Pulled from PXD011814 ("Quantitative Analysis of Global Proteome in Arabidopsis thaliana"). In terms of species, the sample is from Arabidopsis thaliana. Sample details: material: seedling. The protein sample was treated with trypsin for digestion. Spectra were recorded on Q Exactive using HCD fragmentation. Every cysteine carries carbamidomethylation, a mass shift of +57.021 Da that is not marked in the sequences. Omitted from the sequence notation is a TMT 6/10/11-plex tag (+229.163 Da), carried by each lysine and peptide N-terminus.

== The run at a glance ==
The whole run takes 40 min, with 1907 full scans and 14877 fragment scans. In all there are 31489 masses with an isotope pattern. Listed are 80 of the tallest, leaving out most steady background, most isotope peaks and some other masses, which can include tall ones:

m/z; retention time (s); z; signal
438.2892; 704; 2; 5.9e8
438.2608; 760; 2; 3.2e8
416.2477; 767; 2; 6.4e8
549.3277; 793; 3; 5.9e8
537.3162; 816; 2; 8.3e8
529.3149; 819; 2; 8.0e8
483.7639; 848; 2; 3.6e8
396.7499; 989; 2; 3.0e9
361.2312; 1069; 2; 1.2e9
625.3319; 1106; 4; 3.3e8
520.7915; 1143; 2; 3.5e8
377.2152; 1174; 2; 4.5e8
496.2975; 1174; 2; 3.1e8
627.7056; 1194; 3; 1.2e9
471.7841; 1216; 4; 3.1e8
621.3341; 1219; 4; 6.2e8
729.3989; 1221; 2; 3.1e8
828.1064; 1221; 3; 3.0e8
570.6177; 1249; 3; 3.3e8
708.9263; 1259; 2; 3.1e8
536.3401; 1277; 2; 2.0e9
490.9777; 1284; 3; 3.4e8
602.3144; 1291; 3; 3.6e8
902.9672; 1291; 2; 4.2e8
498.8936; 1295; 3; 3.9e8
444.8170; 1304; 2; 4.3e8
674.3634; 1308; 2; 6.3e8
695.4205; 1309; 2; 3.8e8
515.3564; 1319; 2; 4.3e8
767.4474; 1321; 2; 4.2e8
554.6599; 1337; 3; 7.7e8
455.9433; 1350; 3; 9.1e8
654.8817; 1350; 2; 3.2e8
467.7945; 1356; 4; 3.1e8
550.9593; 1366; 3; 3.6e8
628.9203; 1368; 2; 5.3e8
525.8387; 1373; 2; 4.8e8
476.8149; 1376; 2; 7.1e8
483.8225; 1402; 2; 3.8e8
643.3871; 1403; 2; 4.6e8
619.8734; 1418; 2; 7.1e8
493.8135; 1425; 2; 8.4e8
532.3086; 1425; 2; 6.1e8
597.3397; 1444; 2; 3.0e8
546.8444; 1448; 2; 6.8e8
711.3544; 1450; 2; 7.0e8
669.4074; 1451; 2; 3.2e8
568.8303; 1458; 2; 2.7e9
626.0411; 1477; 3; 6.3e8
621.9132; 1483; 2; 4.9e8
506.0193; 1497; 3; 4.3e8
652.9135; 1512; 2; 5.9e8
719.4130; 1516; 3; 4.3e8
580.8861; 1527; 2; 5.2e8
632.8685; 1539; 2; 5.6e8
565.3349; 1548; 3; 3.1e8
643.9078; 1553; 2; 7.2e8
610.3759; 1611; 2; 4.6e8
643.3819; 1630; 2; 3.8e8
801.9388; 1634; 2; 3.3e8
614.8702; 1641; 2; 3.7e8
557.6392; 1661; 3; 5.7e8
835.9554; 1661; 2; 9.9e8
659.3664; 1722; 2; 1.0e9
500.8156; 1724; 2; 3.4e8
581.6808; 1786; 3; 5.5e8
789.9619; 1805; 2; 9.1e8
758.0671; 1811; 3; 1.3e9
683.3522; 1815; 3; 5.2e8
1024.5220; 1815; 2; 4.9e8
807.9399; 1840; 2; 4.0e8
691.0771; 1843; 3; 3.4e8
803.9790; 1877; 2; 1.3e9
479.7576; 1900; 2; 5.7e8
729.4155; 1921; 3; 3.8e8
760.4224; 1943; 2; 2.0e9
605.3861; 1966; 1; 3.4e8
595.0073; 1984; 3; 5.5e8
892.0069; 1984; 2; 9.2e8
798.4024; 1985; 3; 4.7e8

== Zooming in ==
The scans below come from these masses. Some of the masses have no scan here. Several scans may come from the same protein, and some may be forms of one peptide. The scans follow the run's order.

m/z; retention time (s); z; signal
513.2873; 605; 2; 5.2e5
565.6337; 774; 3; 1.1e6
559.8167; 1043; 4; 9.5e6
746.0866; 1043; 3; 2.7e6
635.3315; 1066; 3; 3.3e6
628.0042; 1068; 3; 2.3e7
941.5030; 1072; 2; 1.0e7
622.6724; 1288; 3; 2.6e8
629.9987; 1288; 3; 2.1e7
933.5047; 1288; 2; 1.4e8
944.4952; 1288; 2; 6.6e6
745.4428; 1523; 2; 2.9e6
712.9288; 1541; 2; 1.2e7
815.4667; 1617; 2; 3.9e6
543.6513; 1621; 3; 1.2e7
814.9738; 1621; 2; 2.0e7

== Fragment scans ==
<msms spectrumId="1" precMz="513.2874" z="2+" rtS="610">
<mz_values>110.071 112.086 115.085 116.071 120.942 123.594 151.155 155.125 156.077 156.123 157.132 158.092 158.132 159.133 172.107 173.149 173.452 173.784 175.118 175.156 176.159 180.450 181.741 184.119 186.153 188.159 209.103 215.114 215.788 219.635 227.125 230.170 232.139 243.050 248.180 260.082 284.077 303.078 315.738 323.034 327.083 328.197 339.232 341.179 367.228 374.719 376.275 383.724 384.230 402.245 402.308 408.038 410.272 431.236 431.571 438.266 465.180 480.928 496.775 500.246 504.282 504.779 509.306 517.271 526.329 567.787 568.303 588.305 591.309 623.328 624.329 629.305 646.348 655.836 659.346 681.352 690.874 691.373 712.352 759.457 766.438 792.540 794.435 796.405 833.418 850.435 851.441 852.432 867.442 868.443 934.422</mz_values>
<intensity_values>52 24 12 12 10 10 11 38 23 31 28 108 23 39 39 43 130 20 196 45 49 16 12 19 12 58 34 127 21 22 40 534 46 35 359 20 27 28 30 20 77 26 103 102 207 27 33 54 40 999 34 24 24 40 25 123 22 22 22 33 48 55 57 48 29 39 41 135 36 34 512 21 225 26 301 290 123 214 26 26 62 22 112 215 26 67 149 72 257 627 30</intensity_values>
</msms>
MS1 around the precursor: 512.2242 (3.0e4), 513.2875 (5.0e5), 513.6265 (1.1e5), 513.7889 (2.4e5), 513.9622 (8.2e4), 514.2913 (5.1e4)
Matched peaks: y1 at 175.118, y2 at 232.139, y4 at 402.245, y5 at 517.271, y6 at 588.305, y7 at 659.346, b1 at 367.228, b2 at 438.266, b3 at 509.306, b4 at 624.329, b5 at 681.352, b5++ at 341.179, b6 at 794.435, y1-NH3 at 158.092, y2-NH3 at 215.114, y3-NH3 at 328.197, y5-NH3 at 500.246, a1 at 339.232, a2 at 410.272, a6 at 766.438, precursor-H2O++ at 504.282, precursor-NH3++ at 504.779, immonium H at 110.071, immonium R-NH3 at 112.086, cleaved tag at 230.170
Proposed peptide: HAADGLGR - confident, 99%
Source protein: hypothetical protein (AT9943_LOCUS18356, A0A7G2FCF7)

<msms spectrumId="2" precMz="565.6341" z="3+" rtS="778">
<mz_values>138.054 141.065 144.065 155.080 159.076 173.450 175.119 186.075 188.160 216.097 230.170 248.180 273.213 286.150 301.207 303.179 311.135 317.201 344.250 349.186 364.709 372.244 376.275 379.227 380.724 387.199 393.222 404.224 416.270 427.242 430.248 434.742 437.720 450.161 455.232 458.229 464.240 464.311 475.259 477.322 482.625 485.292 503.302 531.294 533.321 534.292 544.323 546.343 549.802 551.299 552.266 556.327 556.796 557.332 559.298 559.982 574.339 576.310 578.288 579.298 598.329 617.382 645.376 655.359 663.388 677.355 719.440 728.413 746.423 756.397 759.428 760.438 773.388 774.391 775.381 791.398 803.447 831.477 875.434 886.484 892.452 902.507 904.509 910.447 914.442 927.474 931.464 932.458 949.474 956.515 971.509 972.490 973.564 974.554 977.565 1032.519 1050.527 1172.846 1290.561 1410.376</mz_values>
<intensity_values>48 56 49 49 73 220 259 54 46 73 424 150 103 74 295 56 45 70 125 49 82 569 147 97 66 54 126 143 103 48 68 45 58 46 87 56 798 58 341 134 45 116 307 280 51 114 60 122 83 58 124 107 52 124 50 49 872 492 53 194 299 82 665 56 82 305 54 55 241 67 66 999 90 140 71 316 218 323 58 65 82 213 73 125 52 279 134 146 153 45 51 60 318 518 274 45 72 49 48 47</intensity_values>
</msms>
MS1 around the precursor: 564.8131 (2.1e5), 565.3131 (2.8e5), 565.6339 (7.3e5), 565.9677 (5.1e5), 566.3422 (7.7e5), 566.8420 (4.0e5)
Matched peaks: y1 at 175.119, y2 at 303.179, y3 at 404.224, y4 at 475.259, y5 at 576.310, y6 at 677.355, y7 at 791.398, y8 at 892.452, y9 at 949.474, y10 at 1050.527, b1 at 317.201, b2 at 416.270, b3 at 503.302, b4 at 574.339, b5 at 645.376, b6 at 746.423, b7 at 803.447, y2-NH3 at 286.150, y3-NH3 at 387.199, y4-NH3 at 458.229, y7-H2O at 773.388, y8-H2O++ at 437.720, y9-H2O at 931.464, y10-H2O at 1032.519, b3-H2O at 485.292, b4-H2O at 556.327, b6-H2O at 728.413, b8-H2O at 886.484, a4 at 546.343, a5 at 617.382, cleaved tag at 230.170
Proposed peptide: SVSAATGTNTTATQR - confident, 99%
Source protein: hypothetical protein (AT9943_LOCUS18356, A0A7G2FCF7)

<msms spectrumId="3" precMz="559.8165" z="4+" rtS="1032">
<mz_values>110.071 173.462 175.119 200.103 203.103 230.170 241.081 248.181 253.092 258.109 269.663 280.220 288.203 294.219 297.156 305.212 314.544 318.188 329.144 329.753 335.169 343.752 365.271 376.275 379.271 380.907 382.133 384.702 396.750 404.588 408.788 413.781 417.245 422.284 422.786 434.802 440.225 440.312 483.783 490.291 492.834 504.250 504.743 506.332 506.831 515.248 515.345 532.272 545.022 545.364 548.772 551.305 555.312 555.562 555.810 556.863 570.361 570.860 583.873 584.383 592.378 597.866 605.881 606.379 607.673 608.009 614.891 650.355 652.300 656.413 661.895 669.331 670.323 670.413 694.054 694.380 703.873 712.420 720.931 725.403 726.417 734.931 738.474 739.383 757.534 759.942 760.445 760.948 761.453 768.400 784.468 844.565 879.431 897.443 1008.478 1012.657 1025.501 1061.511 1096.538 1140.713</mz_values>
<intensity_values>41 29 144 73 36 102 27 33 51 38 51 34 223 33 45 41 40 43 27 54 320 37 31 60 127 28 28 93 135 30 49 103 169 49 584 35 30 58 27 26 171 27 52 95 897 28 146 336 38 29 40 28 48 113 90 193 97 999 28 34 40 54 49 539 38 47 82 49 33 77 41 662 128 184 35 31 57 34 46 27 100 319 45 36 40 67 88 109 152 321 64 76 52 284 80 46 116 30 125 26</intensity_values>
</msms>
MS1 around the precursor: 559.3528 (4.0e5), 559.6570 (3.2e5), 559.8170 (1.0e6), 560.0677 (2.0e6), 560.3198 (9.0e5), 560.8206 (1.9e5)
Matched peaks: y1 at 175.119, y2 at 288.203, y3 at 417.245, y4 at 532.272, y5 at 669.331, y5++ at 335.169, y6 at 768.400, y6++ at 384.702, y7 at 897.443, y8 at 1025.501, y9 at 1096.538, y9++ at 548.772, b1++ at 294.219, b2++ at 343.752, b3 at 757.534, b3++ at 379.271, b4 at 844.565, b4++ at 422.786, b6 at 1012.657, b6++ at 506.831, b7 at 1140.713, b7++ at 570.860, b8++ at 606.379, b9++ at 670.413, b10++ at 734.931, b11++ at 784.468, b14+++ at 650.355, y4-NH3 at 515.248, y5-NH3 at 652.300, y7-H2O at 879.431, y8-NH3 at 1008.478, y8-H2O++ at 504.250, y8-NH3++ at 504.743, b4-H2O++ at 413.781, b8-NH3++ at 597.866, b9-NH3++ at 661.895, b10-NH3++ at 726.417, precursor-H2O++++ at 555.312, precursor-NH3++++ at 555.562, AQ internal at 200.103, HD internal at 253.092, QE internal at 258.109, PAQ internal at 297.156, AQE internal at 329.144, HDE internal at 382.133, immonium H at 110.071, cleaved tag at 230.170, precursor-NH3++++ isotope at 555.810
Proposed peptide: KVASPAQAQEVHDELR - confident, 99%
Source protein: Triosephosphate isomerase, cytosolic (CTIMC, P48491)

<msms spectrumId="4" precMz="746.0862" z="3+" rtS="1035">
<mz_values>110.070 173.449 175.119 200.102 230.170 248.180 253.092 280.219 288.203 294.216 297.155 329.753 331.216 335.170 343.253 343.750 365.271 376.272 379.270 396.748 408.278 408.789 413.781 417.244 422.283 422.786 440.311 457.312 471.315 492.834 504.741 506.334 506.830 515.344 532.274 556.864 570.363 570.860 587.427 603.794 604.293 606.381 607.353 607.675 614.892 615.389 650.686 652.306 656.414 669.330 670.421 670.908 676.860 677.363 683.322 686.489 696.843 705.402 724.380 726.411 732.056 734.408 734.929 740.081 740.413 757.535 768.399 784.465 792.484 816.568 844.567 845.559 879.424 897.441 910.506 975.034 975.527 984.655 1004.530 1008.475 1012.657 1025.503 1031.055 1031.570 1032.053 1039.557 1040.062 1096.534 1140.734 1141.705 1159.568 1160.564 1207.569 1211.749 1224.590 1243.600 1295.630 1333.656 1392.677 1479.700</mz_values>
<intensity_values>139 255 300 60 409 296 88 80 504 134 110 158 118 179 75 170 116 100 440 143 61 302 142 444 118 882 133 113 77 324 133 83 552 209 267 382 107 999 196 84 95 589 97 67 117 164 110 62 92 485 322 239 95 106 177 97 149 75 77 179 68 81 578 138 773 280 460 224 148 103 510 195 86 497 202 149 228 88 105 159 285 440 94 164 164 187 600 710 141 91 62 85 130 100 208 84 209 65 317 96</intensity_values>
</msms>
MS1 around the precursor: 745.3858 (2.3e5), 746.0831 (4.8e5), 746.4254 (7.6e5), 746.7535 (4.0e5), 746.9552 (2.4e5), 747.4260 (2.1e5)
Same neutral mass as scan 3, at another charge and at about the same time. The peaks in common include scan 3's y3, y4, y5, y5++, y6, y7, y8 and y9.
Matched peaks: y1 at 175.119, y2 at 288.203, y3 at 417.244, y4 at 532.274, y5 at 669.330, y5++ at 335.170, y6 at 768.399, y7 at 897.441, y8 at 1025.503, y9 at 1096.534, y10 at 1224.590, y11 at 1295.630, y12 at 1392.677, y12++ at 696.843, y13 at 1479.700, b1 at 587.427, b1++ at 294.216, b2 at 686.489, b2++ at 343.750, b3 at 757.535, b3++ at 379.270, b4 at 844.567, b4++ at 422.786, b5++ at 471.315, b6 at 1012.657, b6++ at 506.830, b7++ at 570.860, b8 at 1211.749, b8++ at 606.381, b10++ at 734.929, b11++ at 784.465, b13++ at 910.506, b14++ at 975.034, b15++ at 1031.570, y5-NH3 at 652.306, y7-H2O at 879.424, y8-NH3 at 1008.475, y8-NH3++ at 504.741, y10-NH3 at 1207.569, y10-H2O++ at 603.794, y10-NH3++ at 604.293, b4-H2O++ at 413.781, b10-NH3++ at 726.411, a4 at 816.568, a6 at 984.655, precursor-H2O+++ at 740.081, precursor-NH3+++ at 740.413, AQ internal at 200.102, HD internal at 253.092, PAQ internal at 297.155, immonium H at 110.070, cleaved tag at 230.170, b14++ isotope at 975.527
Proposed peptide: KVASPAQAQEVHDELR - confident, 99%
Source protein: Triosephosphate isomerase, cytosolic (CTIMC, P48491)

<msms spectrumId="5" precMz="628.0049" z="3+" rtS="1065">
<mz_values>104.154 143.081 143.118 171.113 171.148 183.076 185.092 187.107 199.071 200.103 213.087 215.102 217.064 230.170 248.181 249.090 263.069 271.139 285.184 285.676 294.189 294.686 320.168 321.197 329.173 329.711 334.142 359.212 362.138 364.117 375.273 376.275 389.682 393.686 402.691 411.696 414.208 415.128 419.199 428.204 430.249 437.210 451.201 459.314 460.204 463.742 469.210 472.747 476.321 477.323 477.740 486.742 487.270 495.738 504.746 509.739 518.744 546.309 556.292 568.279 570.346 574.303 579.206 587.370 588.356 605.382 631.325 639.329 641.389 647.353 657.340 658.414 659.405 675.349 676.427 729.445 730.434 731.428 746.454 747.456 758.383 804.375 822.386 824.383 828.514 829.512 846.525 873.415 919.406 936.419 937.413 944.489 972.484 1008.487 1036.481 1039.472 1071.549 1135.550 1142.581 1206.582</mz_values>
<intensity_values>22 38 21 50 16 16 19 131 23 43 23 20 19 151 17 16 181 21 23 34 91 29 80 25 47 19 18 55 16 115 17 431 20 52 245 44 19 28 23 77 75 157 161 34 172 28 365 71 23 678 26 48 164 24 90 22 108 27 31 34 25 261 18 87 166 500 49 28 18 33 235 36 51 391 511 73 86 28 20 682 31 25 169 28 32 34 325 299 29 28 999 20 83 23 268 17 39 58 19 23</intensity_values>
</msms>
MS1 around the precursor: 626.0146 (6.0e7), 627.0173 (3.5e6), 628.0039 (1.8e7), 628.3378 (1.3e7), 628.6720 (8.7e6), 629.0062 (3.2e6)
Matched peaks: y1 at 376.275, y2 at 477.323, y3 at 605.382, y5 at 747.456, y6 at 846.525, b1 at 359.212, b2 at 430.249, b3 at 487.270, b4 at 574.303, b5 at 675.349, b6 at 822.386, b7 at 937.413, b8 at 1036.481, b9 at 1135.550, b10 at 1206.582, y2-H2O at 459.314, y3-H2O at 587.370, y3-NH3 at 588.356, y3-H2O++ at 294.189, y4-H2O at 658.414, y4-H2O++ at 329.711, y5-H2O at 729.445, y5-NH3 at 730.434, y6-H2O at 828.514, b4-H2O at 556.292, b5-H2O at 657.340, b6-CH4SO at 758.383, b6-H2O at 804.375, b7-CH4SO at 873.415, b7-H2O at 919.406, b8-CH4SO at 972.484, b9-CH4SO at 1071.549, b10-CH4SO at 1142.581, a4 at 546.309, a5 at 647.353, a8 at 1008.487, AA internal at 143.081, VA-CO internal at 143.118, VA internal at 171.113, DV-CO internal at 187.107, AQ internal at 200.103, DV internal at 215.102, TM[+15.9949] internal at 249.090, M[+15.9949]D internal at 263.069, AAQ internal at 271.139, M[+15.9949]DV internal at 362.138, TM[+15.9949]D internal at 364.117, cleaved tag at 230.170, y6-H2O isotope at 829.512
Proposed peptide: EAGSTM[+15.9949]DVVAAQTK - confident, 99%
Source protein: Triosephosphate isomerase, cytosolic (CTIMC, P48491)

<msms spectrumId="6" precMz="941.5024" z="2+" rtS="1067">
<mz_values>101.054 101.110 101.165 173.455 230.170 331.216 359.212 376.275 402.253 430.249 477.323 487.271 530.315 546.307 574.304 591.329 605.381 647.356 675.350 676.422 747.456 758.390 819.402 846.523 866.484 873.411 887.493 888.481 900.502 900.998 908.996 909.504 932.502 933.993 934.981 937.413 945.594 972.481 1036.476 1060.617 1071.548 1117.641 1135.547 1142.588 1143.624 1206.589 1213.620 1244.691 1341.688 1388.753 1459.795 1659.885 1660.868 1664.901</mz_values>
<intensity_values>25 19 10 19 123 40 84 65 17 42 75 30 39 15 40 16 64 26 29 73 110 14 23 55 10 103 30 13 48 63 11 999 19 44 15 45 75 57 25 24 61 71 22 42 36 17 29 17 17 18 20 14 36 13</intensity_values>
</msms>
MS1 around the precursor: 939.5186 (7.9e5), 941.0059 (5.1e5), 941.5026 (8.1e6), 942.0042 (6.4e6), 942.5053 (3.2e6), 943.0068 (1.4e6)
Same neutral mass as scan 5, in a different charge state and at about the same time. Shared peaks include scan 5's b8, b9, b10, y1, y2, y3, y5 and y6.
Matched peaks: y1 at 376.275, y2 at 477.323, y3 at 605.381, y4 at 676.422, y5 at 747.456, y6 at 846.523, y7 at 945.594, y8 at 1060.617, b1 at 359.212, b2 at 430.249, b3 at 487.271, b4 at 574.304, b5 at 675.350, b7 at 937.413, b8 at 1036.476, b9 at 1135.547, b10 at 1206.589, y12-CH4SO at 1388.753, y13-CH4SO at 1459.795, b6-CH4SO at 758.390, b7-CH4SO at 873.411, b8-CH4SO at 972.481, b9-CH4SO at 1071.548, b10-CH4SO at 1142.588, b11-CH4SO at 1213.620, b12-CH4SO at 1341.688, a1 at 331.216, a2 at 402.253, a4 at 546.307, a5 at 647.356, precursor-CH4SO++ at 909.504, precursor-H2O++ at 932.502, cleaved tag at 230.170
Proposed peptide: EAGSTM[+15.9949]DVVAAQTK - confident, 99%
Source protein: Triosephosphate isomerase, cytosolic (CTIMC, P48491)

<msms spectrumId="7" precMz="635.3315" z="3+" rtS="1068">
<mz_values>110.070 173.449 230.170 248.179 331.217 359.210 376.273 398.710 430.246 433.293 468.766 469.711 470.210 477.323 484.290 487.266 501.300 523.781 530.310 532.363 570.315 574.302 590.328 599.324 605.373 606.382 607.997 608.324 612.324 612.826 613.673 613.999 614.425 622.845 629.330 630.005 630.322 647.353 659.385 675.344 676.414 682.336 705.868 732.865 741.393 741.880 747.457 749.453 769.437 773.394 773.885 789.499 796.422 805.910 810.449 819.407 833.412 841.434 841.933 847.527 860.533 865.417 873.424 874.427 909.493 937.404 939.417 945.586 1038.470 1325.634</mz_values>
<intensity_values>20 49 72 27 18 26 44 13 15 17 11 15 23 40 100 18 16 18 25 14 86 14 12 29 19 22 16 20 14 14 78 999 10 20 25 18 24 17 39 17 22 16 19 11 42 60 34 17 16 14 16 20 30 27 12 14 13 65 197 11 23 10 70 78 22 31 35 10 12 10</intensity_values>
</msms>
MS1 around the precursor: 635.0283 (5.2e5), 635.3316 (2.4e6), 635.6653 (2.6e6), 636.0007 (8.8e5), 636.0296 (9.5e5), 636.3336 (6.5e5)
Matched peaks: y1 at 376.273, y2 at 477.323, y3 at 605.373, y4 at 676.414, y5 at 747.457, y7 at 945.586, y13++ at 773.394, b1 at 359.210, b2 at 430.246, b3 at 487.266, b4 at 574.302, b5 at 675.344, y4-NH3 at 659.385, a1 at 331.217, a5 at 647.353, precursor-CH4SO+++ at 613.999, precursor-H2O+++ at 629.330, cleaved tag at 230.170
Proposed peptide: EAGSTM[+15.9949]DVVAAQTK plus a sodium ion in place of a proton (+21.982 Da), site not determined - possible, 40%
Source protein: Triosephosphate isomerase, cytosolic (CTIMC, P48491), if the peptide is right

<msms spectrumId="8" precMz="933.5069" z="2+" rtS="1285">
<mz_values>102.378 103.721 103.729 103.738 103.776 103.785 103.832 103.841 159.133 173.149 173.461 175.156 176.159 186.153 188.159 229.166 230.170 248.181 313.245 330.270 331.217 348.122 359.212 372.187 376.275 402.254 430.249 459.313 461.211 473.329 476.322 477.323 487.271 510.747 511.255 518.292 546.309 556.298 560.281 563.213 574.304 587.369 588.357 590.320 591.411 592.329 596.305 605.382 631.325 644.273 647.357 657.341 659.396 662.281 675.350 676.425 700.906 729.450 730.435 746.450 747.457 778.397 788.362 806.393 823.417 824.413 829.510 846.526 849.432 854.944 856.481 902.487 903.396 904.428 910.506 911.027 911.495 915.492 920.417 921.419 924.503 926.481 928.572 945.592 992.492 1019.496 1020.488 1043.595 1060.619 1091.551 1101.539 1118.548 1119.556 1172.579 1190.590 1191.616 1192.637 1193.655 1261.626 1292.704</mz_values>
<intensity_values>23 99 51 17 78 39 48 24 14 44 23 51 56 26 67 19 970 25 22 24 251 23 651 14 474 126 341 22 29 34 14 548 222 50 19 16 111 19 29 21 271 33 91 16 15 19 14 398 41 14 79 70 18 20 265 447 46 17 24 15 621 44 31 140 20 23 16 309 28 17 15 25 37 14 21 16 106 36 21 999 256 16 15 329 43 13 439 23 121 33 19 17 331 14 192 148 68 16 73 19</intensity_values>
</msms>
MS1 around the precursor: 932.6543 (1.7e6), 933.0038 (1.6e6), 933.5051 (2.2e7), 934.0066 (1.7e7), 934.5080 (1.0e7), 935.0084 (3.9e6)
Compared with scan 6, this peptide measures about 15.99 Da lighter. Shared peaks include that scan's y1, y2, y3, y4, y5, y6, y7 and y8. Moved by the same mass: that scan's b7 to 921.419, b8 to 1020.488, b9 to 1119.556, b10 to 1190.590.
Matched peaks: y1 at 376.275, y2 at 477.323, y3 at 605.382, y4 at 676.425, y5 at 747.457, y6 at 846.526, y7 at 945.592, y8 at 1060.619, y10 at 1292.704, b1 at 359.212, b2 at 430.249, b3 at 487.271, b4 at 574.304, b5 at 675.350, b6 at 806.393, b7 at 921.419, b8 at 1020.488, b9 at 1119.556, b10 at 1190.590, b11 at 1261.626, y2-H2O at 459.313, y3-H2O at 587.369, y3-NH3 at 588.357, y4-NH3 at 659.396, y5-H2O at 729.450, y5-NH3 at 730.435, y7-NH3 at 928.572, y8-NH3 at 1043.595, b5-H2O at 657.341, b9-H2O at 1101.539, b10-H2O at 1172.579, a1 at 331.217, a2 at 402.254, a4 at 546.309, a5 at 647.357, a6 at 778.397, a8 at 992.492, precursor-H2O++ at 924.503, TMD internal at 348.122, AAQT internal at 372.187, cleaved tag at 230.170
Proposed peptide: EAGSTMDVVAAQTK - confident, 99%
Source protein: Triosephosphate isomerase, cytosolic (CTIMC, P48491)

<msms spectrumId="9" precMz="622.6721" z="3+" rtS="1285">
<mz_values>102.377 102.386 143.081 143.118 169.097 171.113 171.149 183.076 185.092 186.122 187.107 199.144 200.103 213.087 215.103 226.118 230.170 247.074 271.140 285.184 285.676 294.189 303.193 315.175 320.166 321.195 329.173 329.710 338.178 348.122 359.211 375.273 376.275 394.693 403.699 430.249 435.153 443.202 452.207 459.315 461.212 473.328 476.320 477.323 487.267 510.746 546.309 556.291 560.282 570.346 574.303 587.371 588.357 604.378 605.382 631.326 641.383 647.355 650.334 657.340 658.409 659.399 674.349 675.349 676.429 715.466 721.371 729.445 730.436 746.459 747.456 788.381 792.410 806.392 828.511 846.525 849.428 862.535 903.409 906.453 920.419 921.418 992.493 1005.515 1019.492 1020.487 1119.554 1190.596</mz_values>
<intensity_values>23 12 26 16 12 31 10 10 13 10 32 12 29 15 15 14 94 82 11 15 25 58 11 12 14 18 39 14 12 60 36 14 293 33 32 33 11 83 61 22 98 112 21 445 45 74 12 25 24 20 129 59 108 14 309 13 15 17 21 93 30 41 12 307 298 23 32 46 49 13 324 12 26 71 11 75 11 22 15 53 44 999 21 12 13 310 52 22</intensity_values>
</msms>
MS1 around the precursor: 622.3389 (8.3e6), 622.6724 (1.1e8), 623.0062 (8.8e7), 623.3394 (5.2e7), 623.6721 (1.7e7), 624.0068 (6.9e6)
The same neutral mass as scan 8, in a different charge state and at about the same time. The peaks in common include scan 8's b8, b9, b10, y1, y2, y3, y5 and y6.
Matched peaks: y1 at 376.275, y2 at 477.323, y3 at 605.382, y3++ at 303.193, y5 at 747.456, y6 at 846.525, b1 at 359.211, b2 at 430.249, b3 at 487.267, b4 at 574.303, b5 at 675.349, b6 at 806.392, b7 at 921.418, b8 at 1020.487, b9 at 1119.554, b10 at 1190.596, y2-H2O at 459.315, y3-H2O at 587.371, y3-NH3 at 588.357, y3-H2O++ at 294.189, y4-H2O at 658.409, y4-H2O++ at 329.710, y5-H2O at 729.445, y5-NH3 at 730.436, y6-H2O at 828.511, b4-H2O at 556.291, b5-H2O at 657.340, b6-H2O at 788.381, b7-H2O at 903.409, a4 at 546.309, a5 at 647.355, a8 at 992.493, AA internal at 143.081, VA-CO internal at 143.118, VA internal at 171.113, VV-CO internal at 171.149, DV-CO internal at 187.107, VV internal at 199.144, AQ internal at 200.103, DV internal at 215.103, MD internal at 247.074, AAQ internal at 271.140, TMD internal at 348.122, STMD internal at 435.153, cleaved tag at 230.170
Proposed peptide: EAGSTMDVVAAQTK - confident, 99%
Source protein: Triosephosphate isomerase, cytosolic (CTIMC, P48491)

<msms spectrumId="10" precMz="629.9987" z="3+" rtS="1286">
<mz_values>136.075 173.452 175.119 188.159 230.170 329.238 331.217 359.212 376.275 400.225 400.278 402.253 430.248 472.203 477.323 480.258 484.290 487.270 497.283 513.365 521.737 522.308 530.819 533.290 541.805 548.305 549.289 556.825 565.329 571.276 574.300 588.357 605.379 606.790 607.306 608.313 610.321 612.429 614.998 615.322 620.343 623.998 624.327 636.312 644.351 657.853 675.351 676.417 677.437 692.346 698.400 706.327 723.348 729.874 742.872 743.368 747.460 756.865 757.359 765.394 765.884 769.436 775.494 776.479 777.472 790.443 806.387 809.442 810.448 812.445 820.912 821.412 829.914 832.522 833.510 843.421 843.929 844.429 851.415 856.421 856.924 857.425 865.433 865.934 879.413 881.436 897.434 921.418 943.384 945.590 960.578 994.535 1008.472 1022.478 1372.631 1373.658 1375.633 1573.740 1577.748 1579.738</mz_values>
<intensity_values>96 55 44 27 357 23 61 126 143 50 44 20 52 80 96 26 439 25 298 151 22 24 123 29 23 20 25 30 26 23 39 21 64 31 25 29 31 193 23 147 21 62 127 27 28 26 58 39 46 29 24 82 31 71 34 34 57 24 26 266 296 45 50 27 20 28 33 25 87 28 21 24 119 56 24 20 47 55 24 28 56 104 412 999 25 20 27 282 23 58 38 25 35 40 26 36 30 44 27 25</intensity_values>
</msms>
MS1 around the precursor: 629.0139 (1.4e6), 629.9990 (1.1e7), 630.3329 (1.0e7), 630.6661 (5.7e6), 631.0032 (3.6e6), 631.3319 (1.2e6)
Compared with scan 8, the neutral mass is about 21.98 Da heavier. The peaks in common include scan 8's b5, b6, y1, y2, y3, y4, y5 and y7.
Matched peaks: y1 at 376.275, y2 at 477.323, y3 at 605.379, y4 at 676.417, y5 at 747.460, y7 at 945.590, y8++ at 541.805, y10++ at 657.853, y12++ at 729.874, y13++ at 765.394, b1 at 359.212, b2 at 430.248, b3 at 487.270, b4 at 574.300, b5 at 675.351, b6 at 806.387, y3-NH3 at 588.357, y8-NH3++ at 533.290, a1 at 331.217, a2 at 402.253, precursor-H2O+++ at 623.998, precursor-NH3+++ at 624.327, cleaved tag at 230.170
Proposed peptide: EAGSTMDVVAAQTK and a sodium ion in place of a proton (+21.982 Da), position not fixed by the fragments - probable, 90%
Source protein: Triosephosphate isomerase, cytosolic (CTIMC, P48491)

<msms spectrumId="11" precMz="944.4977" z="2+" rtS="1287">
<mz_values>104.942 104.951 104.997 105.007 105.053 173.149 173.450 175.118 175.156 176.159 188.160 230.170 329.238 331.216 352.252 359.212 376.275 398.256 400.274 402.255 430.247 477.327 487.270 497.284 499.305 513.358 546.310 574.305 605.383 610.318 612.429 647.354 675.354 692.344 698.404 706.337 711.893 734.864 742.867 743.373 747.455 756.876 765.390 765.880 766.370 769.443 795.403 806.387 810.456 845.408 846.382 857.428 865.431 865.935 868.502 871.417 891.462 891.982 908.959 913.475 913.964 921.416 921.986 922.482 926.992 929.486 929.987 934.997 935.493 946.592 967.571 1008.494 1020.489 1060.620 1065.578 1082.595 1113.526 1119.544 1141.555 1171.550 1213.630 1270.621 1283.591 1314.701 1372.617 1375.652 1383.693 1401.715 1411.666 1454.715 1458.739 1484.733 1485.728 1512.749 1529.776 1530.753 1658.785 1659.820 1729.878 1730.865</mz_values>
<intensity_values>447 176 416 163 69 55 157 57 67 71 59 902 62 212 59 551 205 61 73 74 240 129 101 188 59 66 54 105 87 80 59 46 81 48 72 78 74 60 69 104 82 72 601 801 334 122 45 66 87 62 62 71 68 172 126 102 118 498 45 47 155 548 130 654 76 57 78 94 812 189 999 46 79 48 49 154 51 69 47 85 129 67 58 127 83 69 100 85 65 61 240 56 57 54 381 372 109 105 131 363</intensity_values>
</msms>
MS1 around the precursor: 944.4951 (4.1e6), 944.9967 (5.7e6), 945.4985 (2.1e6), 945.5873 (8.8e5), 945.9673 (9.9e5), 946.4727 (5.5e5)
Same neutral mass and time as scan 10, whose b3, b4, b5, b6, y2, y3, y5 and y13++ recur. So this is probably the same peptide, though this scan can't settle it alone.
Matched peaks: no assignments
Proposed peptide: no confident match

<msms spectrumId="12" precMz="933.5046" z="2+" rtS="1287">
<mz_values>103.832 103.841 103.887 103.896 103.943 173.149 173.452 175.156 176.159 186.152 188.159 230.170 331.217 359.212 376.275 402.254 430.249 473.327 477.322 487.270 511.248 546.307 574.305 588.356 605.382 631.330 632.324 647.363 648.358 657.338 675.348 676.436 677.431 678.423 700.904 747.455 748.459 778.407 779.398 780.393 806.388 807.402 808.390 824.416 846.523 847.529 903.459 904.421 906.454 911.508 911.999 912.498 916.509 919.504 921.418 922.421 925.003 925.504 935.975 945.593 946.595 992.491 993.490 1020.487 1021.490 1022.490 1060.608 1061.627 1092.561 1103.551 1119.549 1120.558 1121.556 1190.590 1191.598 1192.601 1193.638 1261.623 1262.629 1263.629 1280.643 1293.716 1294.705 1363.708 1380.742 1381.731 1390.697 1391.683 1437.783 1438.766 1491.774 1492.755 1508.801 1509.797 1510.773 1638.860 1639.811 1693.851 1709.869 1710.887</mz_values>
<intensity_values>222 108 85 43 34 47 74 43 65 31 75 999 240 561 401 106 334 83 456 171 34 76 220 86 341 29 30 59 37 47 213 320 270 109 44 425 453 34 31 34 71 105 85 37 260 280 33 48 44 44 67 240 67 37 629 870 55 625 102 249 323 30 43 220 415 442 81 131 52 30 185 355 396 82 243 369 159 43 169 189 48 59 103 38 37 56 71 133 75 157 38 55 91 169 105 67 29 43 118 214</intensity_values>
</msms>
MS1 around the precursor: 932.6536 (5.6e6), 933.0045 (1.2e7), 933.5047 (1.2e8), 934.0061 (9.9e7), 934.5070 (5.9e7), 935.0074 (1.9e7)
The same neutral mass as scan 9, in a different charge state and at about the same time. Shared peaks include scan 9's b8, b9, b10, y1, y2, y3, y5 and y6.
Matched peaks: y1 at 376.275, y2 at 477.322, y3 at 605.382, y5 at 747.455, y6 at 846.523, y7 at 945.593, y8 at 1060.608, b1 at 359.212, b2 at 430.249, b3 at 487.270, b4 at 574.305, b5 at 675.348, b6 at 806.388, b7 at 921.418, b8 at 1020.487, b9 at 1119.549, b10 at 1190.590, b11 at 1261.623, y3-NH3 at 588.356, b5-H2O at 657.338, a1 at 331.217, a2 at 402.254, a4 at 546.307, a8 at 992.491, cleaved tag at 230.170, y6 isotope at 847.529
Proposed peptide: EAGSTMDVVAAQTK - confident, 99%
Source protein: Triosephosphate isomerase, cytosolic (CTIMC, P48491)

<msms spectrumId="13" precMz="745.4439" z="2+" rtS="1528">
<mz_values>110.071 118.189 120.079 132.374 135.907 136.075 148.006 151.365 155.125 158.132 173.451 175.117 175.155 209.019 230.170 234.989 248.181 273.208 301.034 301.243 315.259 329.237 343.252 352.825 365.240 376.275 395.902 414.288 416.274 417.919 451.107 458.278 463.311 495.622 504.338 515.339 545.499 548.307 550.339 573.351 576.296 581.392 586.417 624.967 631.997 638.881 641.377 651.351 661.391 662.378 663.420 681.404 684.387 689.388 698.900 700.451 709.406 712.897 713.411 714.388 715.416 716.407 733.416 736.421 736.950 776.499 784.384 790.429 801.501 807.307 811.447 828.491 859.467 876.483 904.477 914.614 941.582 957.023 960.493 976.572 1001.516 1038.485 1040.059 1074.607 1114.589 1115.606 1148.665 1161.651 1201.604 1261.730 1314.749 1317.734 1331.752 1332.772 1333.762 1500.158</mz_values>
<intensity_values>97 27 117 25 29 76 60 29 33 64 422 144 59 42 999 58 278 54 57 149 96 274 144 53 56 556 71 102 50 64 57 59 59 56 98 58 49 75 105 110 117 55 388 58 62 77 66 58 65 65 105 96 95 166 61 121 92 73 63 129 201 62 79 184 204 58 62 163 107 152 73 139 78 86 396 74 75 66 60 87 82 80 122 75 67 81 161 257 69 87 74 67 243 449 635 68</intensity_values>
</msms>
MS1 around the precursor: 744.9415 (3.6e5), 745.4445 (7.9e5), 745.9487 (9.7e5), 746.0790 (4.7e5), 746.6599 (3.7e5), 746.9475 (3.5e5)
Matched peaks: y1 at 376.275, y3 at 586.417, y4 at 700.451, y5 at 801.501, y7 at 1074.607, y8 at 1161.651, b1 at 329.237, b2 at 416.274, b3 at 576.296, b4 at 689.388, b5 at 790.429, b6 at 904.477, b7 at 1001.516, a1 at 301.243, a3 at 548.307, a4 at 661.391, a6 at 876.483, cleaved tag at 230.170
Proposed peptide: VSCLTNPLK - confident, 99%
Source protein: Metallo-beta-lactamase domain-containing protein (AN1_LOCUS12735, A0A654F6W7)

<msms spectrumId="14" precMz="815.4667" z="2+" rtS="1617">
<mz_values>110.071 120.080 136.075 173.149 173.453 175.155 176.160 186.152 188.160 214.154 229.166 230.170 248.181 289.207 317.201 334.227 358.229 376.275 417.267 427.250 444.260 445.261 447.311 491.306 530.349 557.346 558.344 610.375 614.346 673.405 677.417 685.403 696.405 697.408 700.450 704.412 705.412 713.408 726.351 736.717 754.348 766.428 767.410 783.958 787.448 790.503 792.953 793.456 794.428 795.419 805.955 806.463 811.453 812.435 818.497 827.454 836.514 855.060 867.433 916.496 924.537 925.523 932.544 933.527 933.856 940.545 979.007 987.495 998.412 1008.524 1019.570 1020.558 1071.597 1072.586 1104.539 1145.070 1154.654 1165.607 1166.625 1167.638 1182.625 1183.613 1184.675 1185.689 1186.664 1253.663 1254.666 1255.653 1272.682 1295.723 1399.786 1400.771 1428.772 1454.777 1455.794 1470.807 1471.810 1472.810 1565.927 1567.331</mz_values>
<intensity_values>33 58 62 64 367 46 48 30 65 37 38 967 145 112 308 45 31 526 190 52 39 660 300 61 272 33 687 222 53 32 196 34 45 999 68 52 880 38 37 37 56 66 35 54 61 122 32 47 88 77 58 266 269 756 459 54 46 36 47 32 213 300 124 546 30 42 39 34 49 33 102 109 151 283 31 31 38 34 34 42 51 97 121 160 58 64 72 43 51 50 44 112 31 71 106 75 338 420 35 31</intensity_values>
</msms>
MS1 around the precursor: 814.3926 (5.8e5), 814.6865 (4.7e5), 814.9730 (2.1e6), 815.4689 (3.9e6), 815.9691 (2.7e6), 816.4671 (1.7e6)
Matched peaks: y1 at 376.275, y2 at 447.311, y3 at 610.375, y4 at 697.408, y5 at 812.435, y6 at 925.523, y7 at 1072.586, b1 at 317.201, b2 at 445.261, b3 at 558.344, b4 at 705.412, b5 at 818.497, b6 at 933.527, b7 at 1020.558, b8 at 1183.613, b9 at 1254.666, y5-H2O at 794.428, y9-H2O at 1295.723, b2-H2O at 427.250, b6-NH3 at 916.496, b8-H2O at 1165.607, a1 at 289.207, a2 at 417.267, a3 at 530.349, a4 at 677.417, a5 at 790.503, precursor-H2O++ at 806.463, immonium F at 120.080, immonium Y at 136.075, cleaved tag at 230.170
Proposed peptide: SQLFIN[+0.9840]SYAK - confident, 99%
Source protein: T-complex protein 1 subunit eta (CCT7, Q9SF16)

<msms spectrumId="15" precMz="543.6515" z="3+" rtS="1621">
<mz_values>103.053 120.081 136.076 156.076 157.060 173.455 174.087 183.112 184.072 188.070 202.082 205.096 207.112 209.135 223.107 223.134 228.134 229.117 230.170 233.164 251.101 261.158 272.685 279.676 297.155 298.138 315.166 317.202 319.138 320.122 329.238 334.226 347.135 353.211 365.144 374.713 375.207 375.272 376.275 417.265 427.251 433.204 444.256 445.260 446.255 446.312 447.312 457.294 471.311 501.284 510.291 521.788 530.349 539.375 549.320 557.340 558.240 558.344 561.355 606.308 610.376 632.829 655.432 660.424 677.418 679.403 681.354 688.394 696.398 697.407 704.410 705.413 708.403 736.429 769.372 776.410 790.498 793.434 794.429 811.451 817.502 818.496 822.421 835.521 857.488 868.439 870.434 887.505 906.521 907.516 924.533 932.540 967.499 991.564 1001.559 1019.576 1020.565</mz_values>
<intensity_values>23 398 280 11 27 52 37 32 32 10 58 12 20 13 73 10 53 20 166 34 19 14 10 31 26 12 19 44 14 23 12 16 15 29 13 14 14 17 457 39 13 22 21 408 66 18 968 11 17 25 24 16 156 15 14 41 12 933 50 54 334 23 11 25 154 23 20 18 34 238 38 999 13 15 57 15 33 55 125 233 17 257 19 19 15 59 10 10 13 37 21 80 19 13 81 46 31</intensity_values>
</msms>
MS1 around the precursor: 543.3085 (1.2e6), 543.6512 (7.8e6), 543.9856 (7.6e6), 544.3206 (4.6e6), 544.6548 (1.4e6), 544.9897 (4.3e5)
Compared with scan 14, this peptide measures about 0.99 Da lighter. Shared peaks include scan 14's b2, b3, b4, b5, y1, y2, y3 and y4. Moved by the same mass: scan 14's b6 to 932.540, b7 to 1019.576, y5 to 811.451, y6 to 924.533.
Matched peaks: y1 at 376.275, y2 at 447.312, y3 at 610.376, y4 at 697.407, y5 at 811.451, y6 at 924.533, b1 at 317.202, b2 at 445.260, b3 at 558.344, b4 at 705.413, b5 at 818.496, b6 at 932.540, b7 at 1019.576, y4-H2O at 679.403, y5-H2O at 793.434, y5-NH3 at 794.429, y6-H2O at 906.521, b2-H2O at 427.251, b7-H2O at 1001.559, a2 at 417.265, a3 at 530.349, a4 at 677.418, a5 at 790.498, NS-CO internal at 174.087, NS-H2O internal at 184.072, NS internal at 202.082, SY-CO internal at 223.107, IN internal at 228.134, LF-CO internal at 233.164, SY internal at 251.101, LF internal at 261.158, INS-H2O internal at 297.155, INS internal at 315.166, NSY-H2O internal at 347.135, NSY internal at 365.144, immonium F at 120.081, immonium Y at 136.076, cleaved tag at 230.170
Proposed peptide: SQLFINSYAK - confident, 99%
Source protein: T-complex protein 1 subunit eta (CCT7, Q9SF16)

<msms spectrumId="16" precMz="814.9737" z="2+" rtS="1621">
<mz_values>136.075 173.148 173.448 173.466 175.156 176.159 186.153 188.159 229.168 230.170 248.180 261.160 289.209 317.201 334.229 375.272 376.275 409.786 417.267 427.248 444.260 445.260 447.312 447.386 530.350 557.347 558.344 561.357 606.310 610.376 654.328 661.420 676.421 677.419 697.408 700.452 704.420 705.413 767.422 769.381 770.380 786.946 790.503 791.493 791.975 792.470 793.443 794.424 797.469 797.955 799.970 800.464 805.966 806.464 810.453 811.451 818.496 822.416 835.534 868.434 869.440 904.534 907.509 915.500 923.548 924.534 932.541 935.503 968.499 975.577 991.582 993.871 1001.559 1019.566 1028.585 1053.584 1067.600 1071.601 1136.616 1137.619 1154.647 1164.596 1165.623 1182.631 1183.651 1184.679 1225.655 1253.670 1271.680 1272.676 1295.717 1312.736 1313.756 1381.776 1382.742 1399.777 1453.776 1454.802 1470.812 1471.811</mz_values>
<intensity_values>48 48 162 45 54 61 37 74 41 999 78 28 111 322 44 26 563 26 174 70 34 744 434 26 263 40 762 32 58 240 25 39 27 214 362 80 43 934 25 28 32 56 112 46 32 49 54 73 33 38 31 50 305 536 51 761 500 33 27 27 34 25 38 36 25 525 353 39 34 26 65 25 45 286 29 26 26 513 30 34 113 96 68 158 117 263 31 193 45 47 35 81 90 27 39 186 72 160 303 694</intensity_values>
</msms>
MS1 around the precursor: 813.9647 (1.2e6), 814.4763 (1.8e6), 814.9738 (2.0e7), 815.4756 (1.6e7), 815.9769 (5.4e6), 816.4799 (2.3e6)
Same neutral mass as scan 15, in a different charge state and at about the same time. Recurring here: that scan's b6, b7, y1, y2, y3, y4, y5 and y6.
Matched peaks: y1 at 376.275, y2 at 447.312, y3 at 610.376, y4 at 697.408, y5 at 811.451, y6 at 924.534, y7 at 1071.601, y8 at 1184.679, y9 at 1312.736, b1 at 317.201, b2 at 445.260, b3 at 558.344, b4 at 705.413, b5 at 818.496, b6 at 932.541, b7 at 1019.566, b8 at 1182.631, b9 at 1253.670, y5-H2O at 793.443, y5-NH3 at 794.424, y6-NH3 at 907.509, y7-H2O at 1053.584, y9-NH3 at 1295.717, b2-H2O at 427.248, b7-H2O at 1001.559, a1 at 289.209, a2 at 417.267, a3 at 530.350, a4 at 677.419, a5 at 790.503, precursor-H2O++ at 805.966, precursor-NH3++ at 806.464, LF internal at 261.160, immonium Y at 136.075, cleaved tag at 230.170
Proposed peptide: SQLFINSYAK - confident, 99%
Source protein: T-complex protein 1 subunit eta (CCT7, Q9SF16)

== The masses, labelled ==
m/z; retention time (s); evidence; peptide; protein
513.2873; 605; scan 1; HAADGLGR; hypothetical protein (A0A7G2FCF7)
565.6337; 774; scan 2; SVSAATGTNTTATQR; hypothetical protein (A0A7G2FCF7)
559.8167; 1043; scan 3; KVASPAQAQEVHDELR; CTIMC
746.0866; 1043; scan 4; KVASPAQAQEVHDELR; CTIMC
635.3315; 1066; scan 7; EAGSTM[+15.9949]DVVAAQTK + a sodium ion in place of a proton (+21.982 Da) (site open) (only a guess); CTIMC, if the peptide is right
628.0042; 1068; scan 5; EAGSTM[+15.9949]DVVAAQTK; CTIMC
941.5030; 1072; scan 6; EAGSTM[+15.9949]DVVAAQTK; CTIMC
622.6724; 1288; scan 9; EAGSTMDVVAAQTK; CTIMC
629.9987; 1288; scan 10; EAGSTMDVVAAQTK and a sodium ion in place of a proton (+21.982 Da), position not fixed by the fragments; CTIMC
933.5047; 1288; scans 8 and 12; EAGSTMDVVAAQTK; CTIMC
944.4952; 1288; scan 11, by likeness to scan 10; EAGSTMDVVAAQTK with a sodium ion in place of a proton (+21.982 Da) (unlocalised); CTIMC
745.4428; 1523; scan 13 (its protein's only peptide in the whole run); VSCLTNPLK; Metallo-beta-lactamase domain-containing protein (A0A654F6W7) (rests on one peptide)
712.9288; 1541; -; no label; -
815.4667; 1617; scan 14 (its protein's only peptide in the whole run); SQLFIN[+0.9840]SYAK; CCT7 (rests on one peptide)
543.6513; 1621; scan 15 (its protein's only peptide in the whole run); SQLFINSYAK; CCT7 (rests on one peptide)
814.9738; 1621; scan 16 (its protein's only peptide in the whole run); SQLFINSYAK; CCT7 (rests on one peptide)

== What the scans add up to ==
- Scans 1 and 2: 2 peptides of hypothetical protein (AT9943_LOCUS18356, A0A7G2FCF7). These scans cover residues 407-421 and 605-612 of its 803 residues.
- Scans 3, 4, 5, 6, 8, 9, 10 and 12: 2 peptides of Triosephosphate isomerase, cytosolic (CTIMC, P48491). These scans cover residues 136-149 and 175-190 of its 254 residues. Scan 7 may belong here too.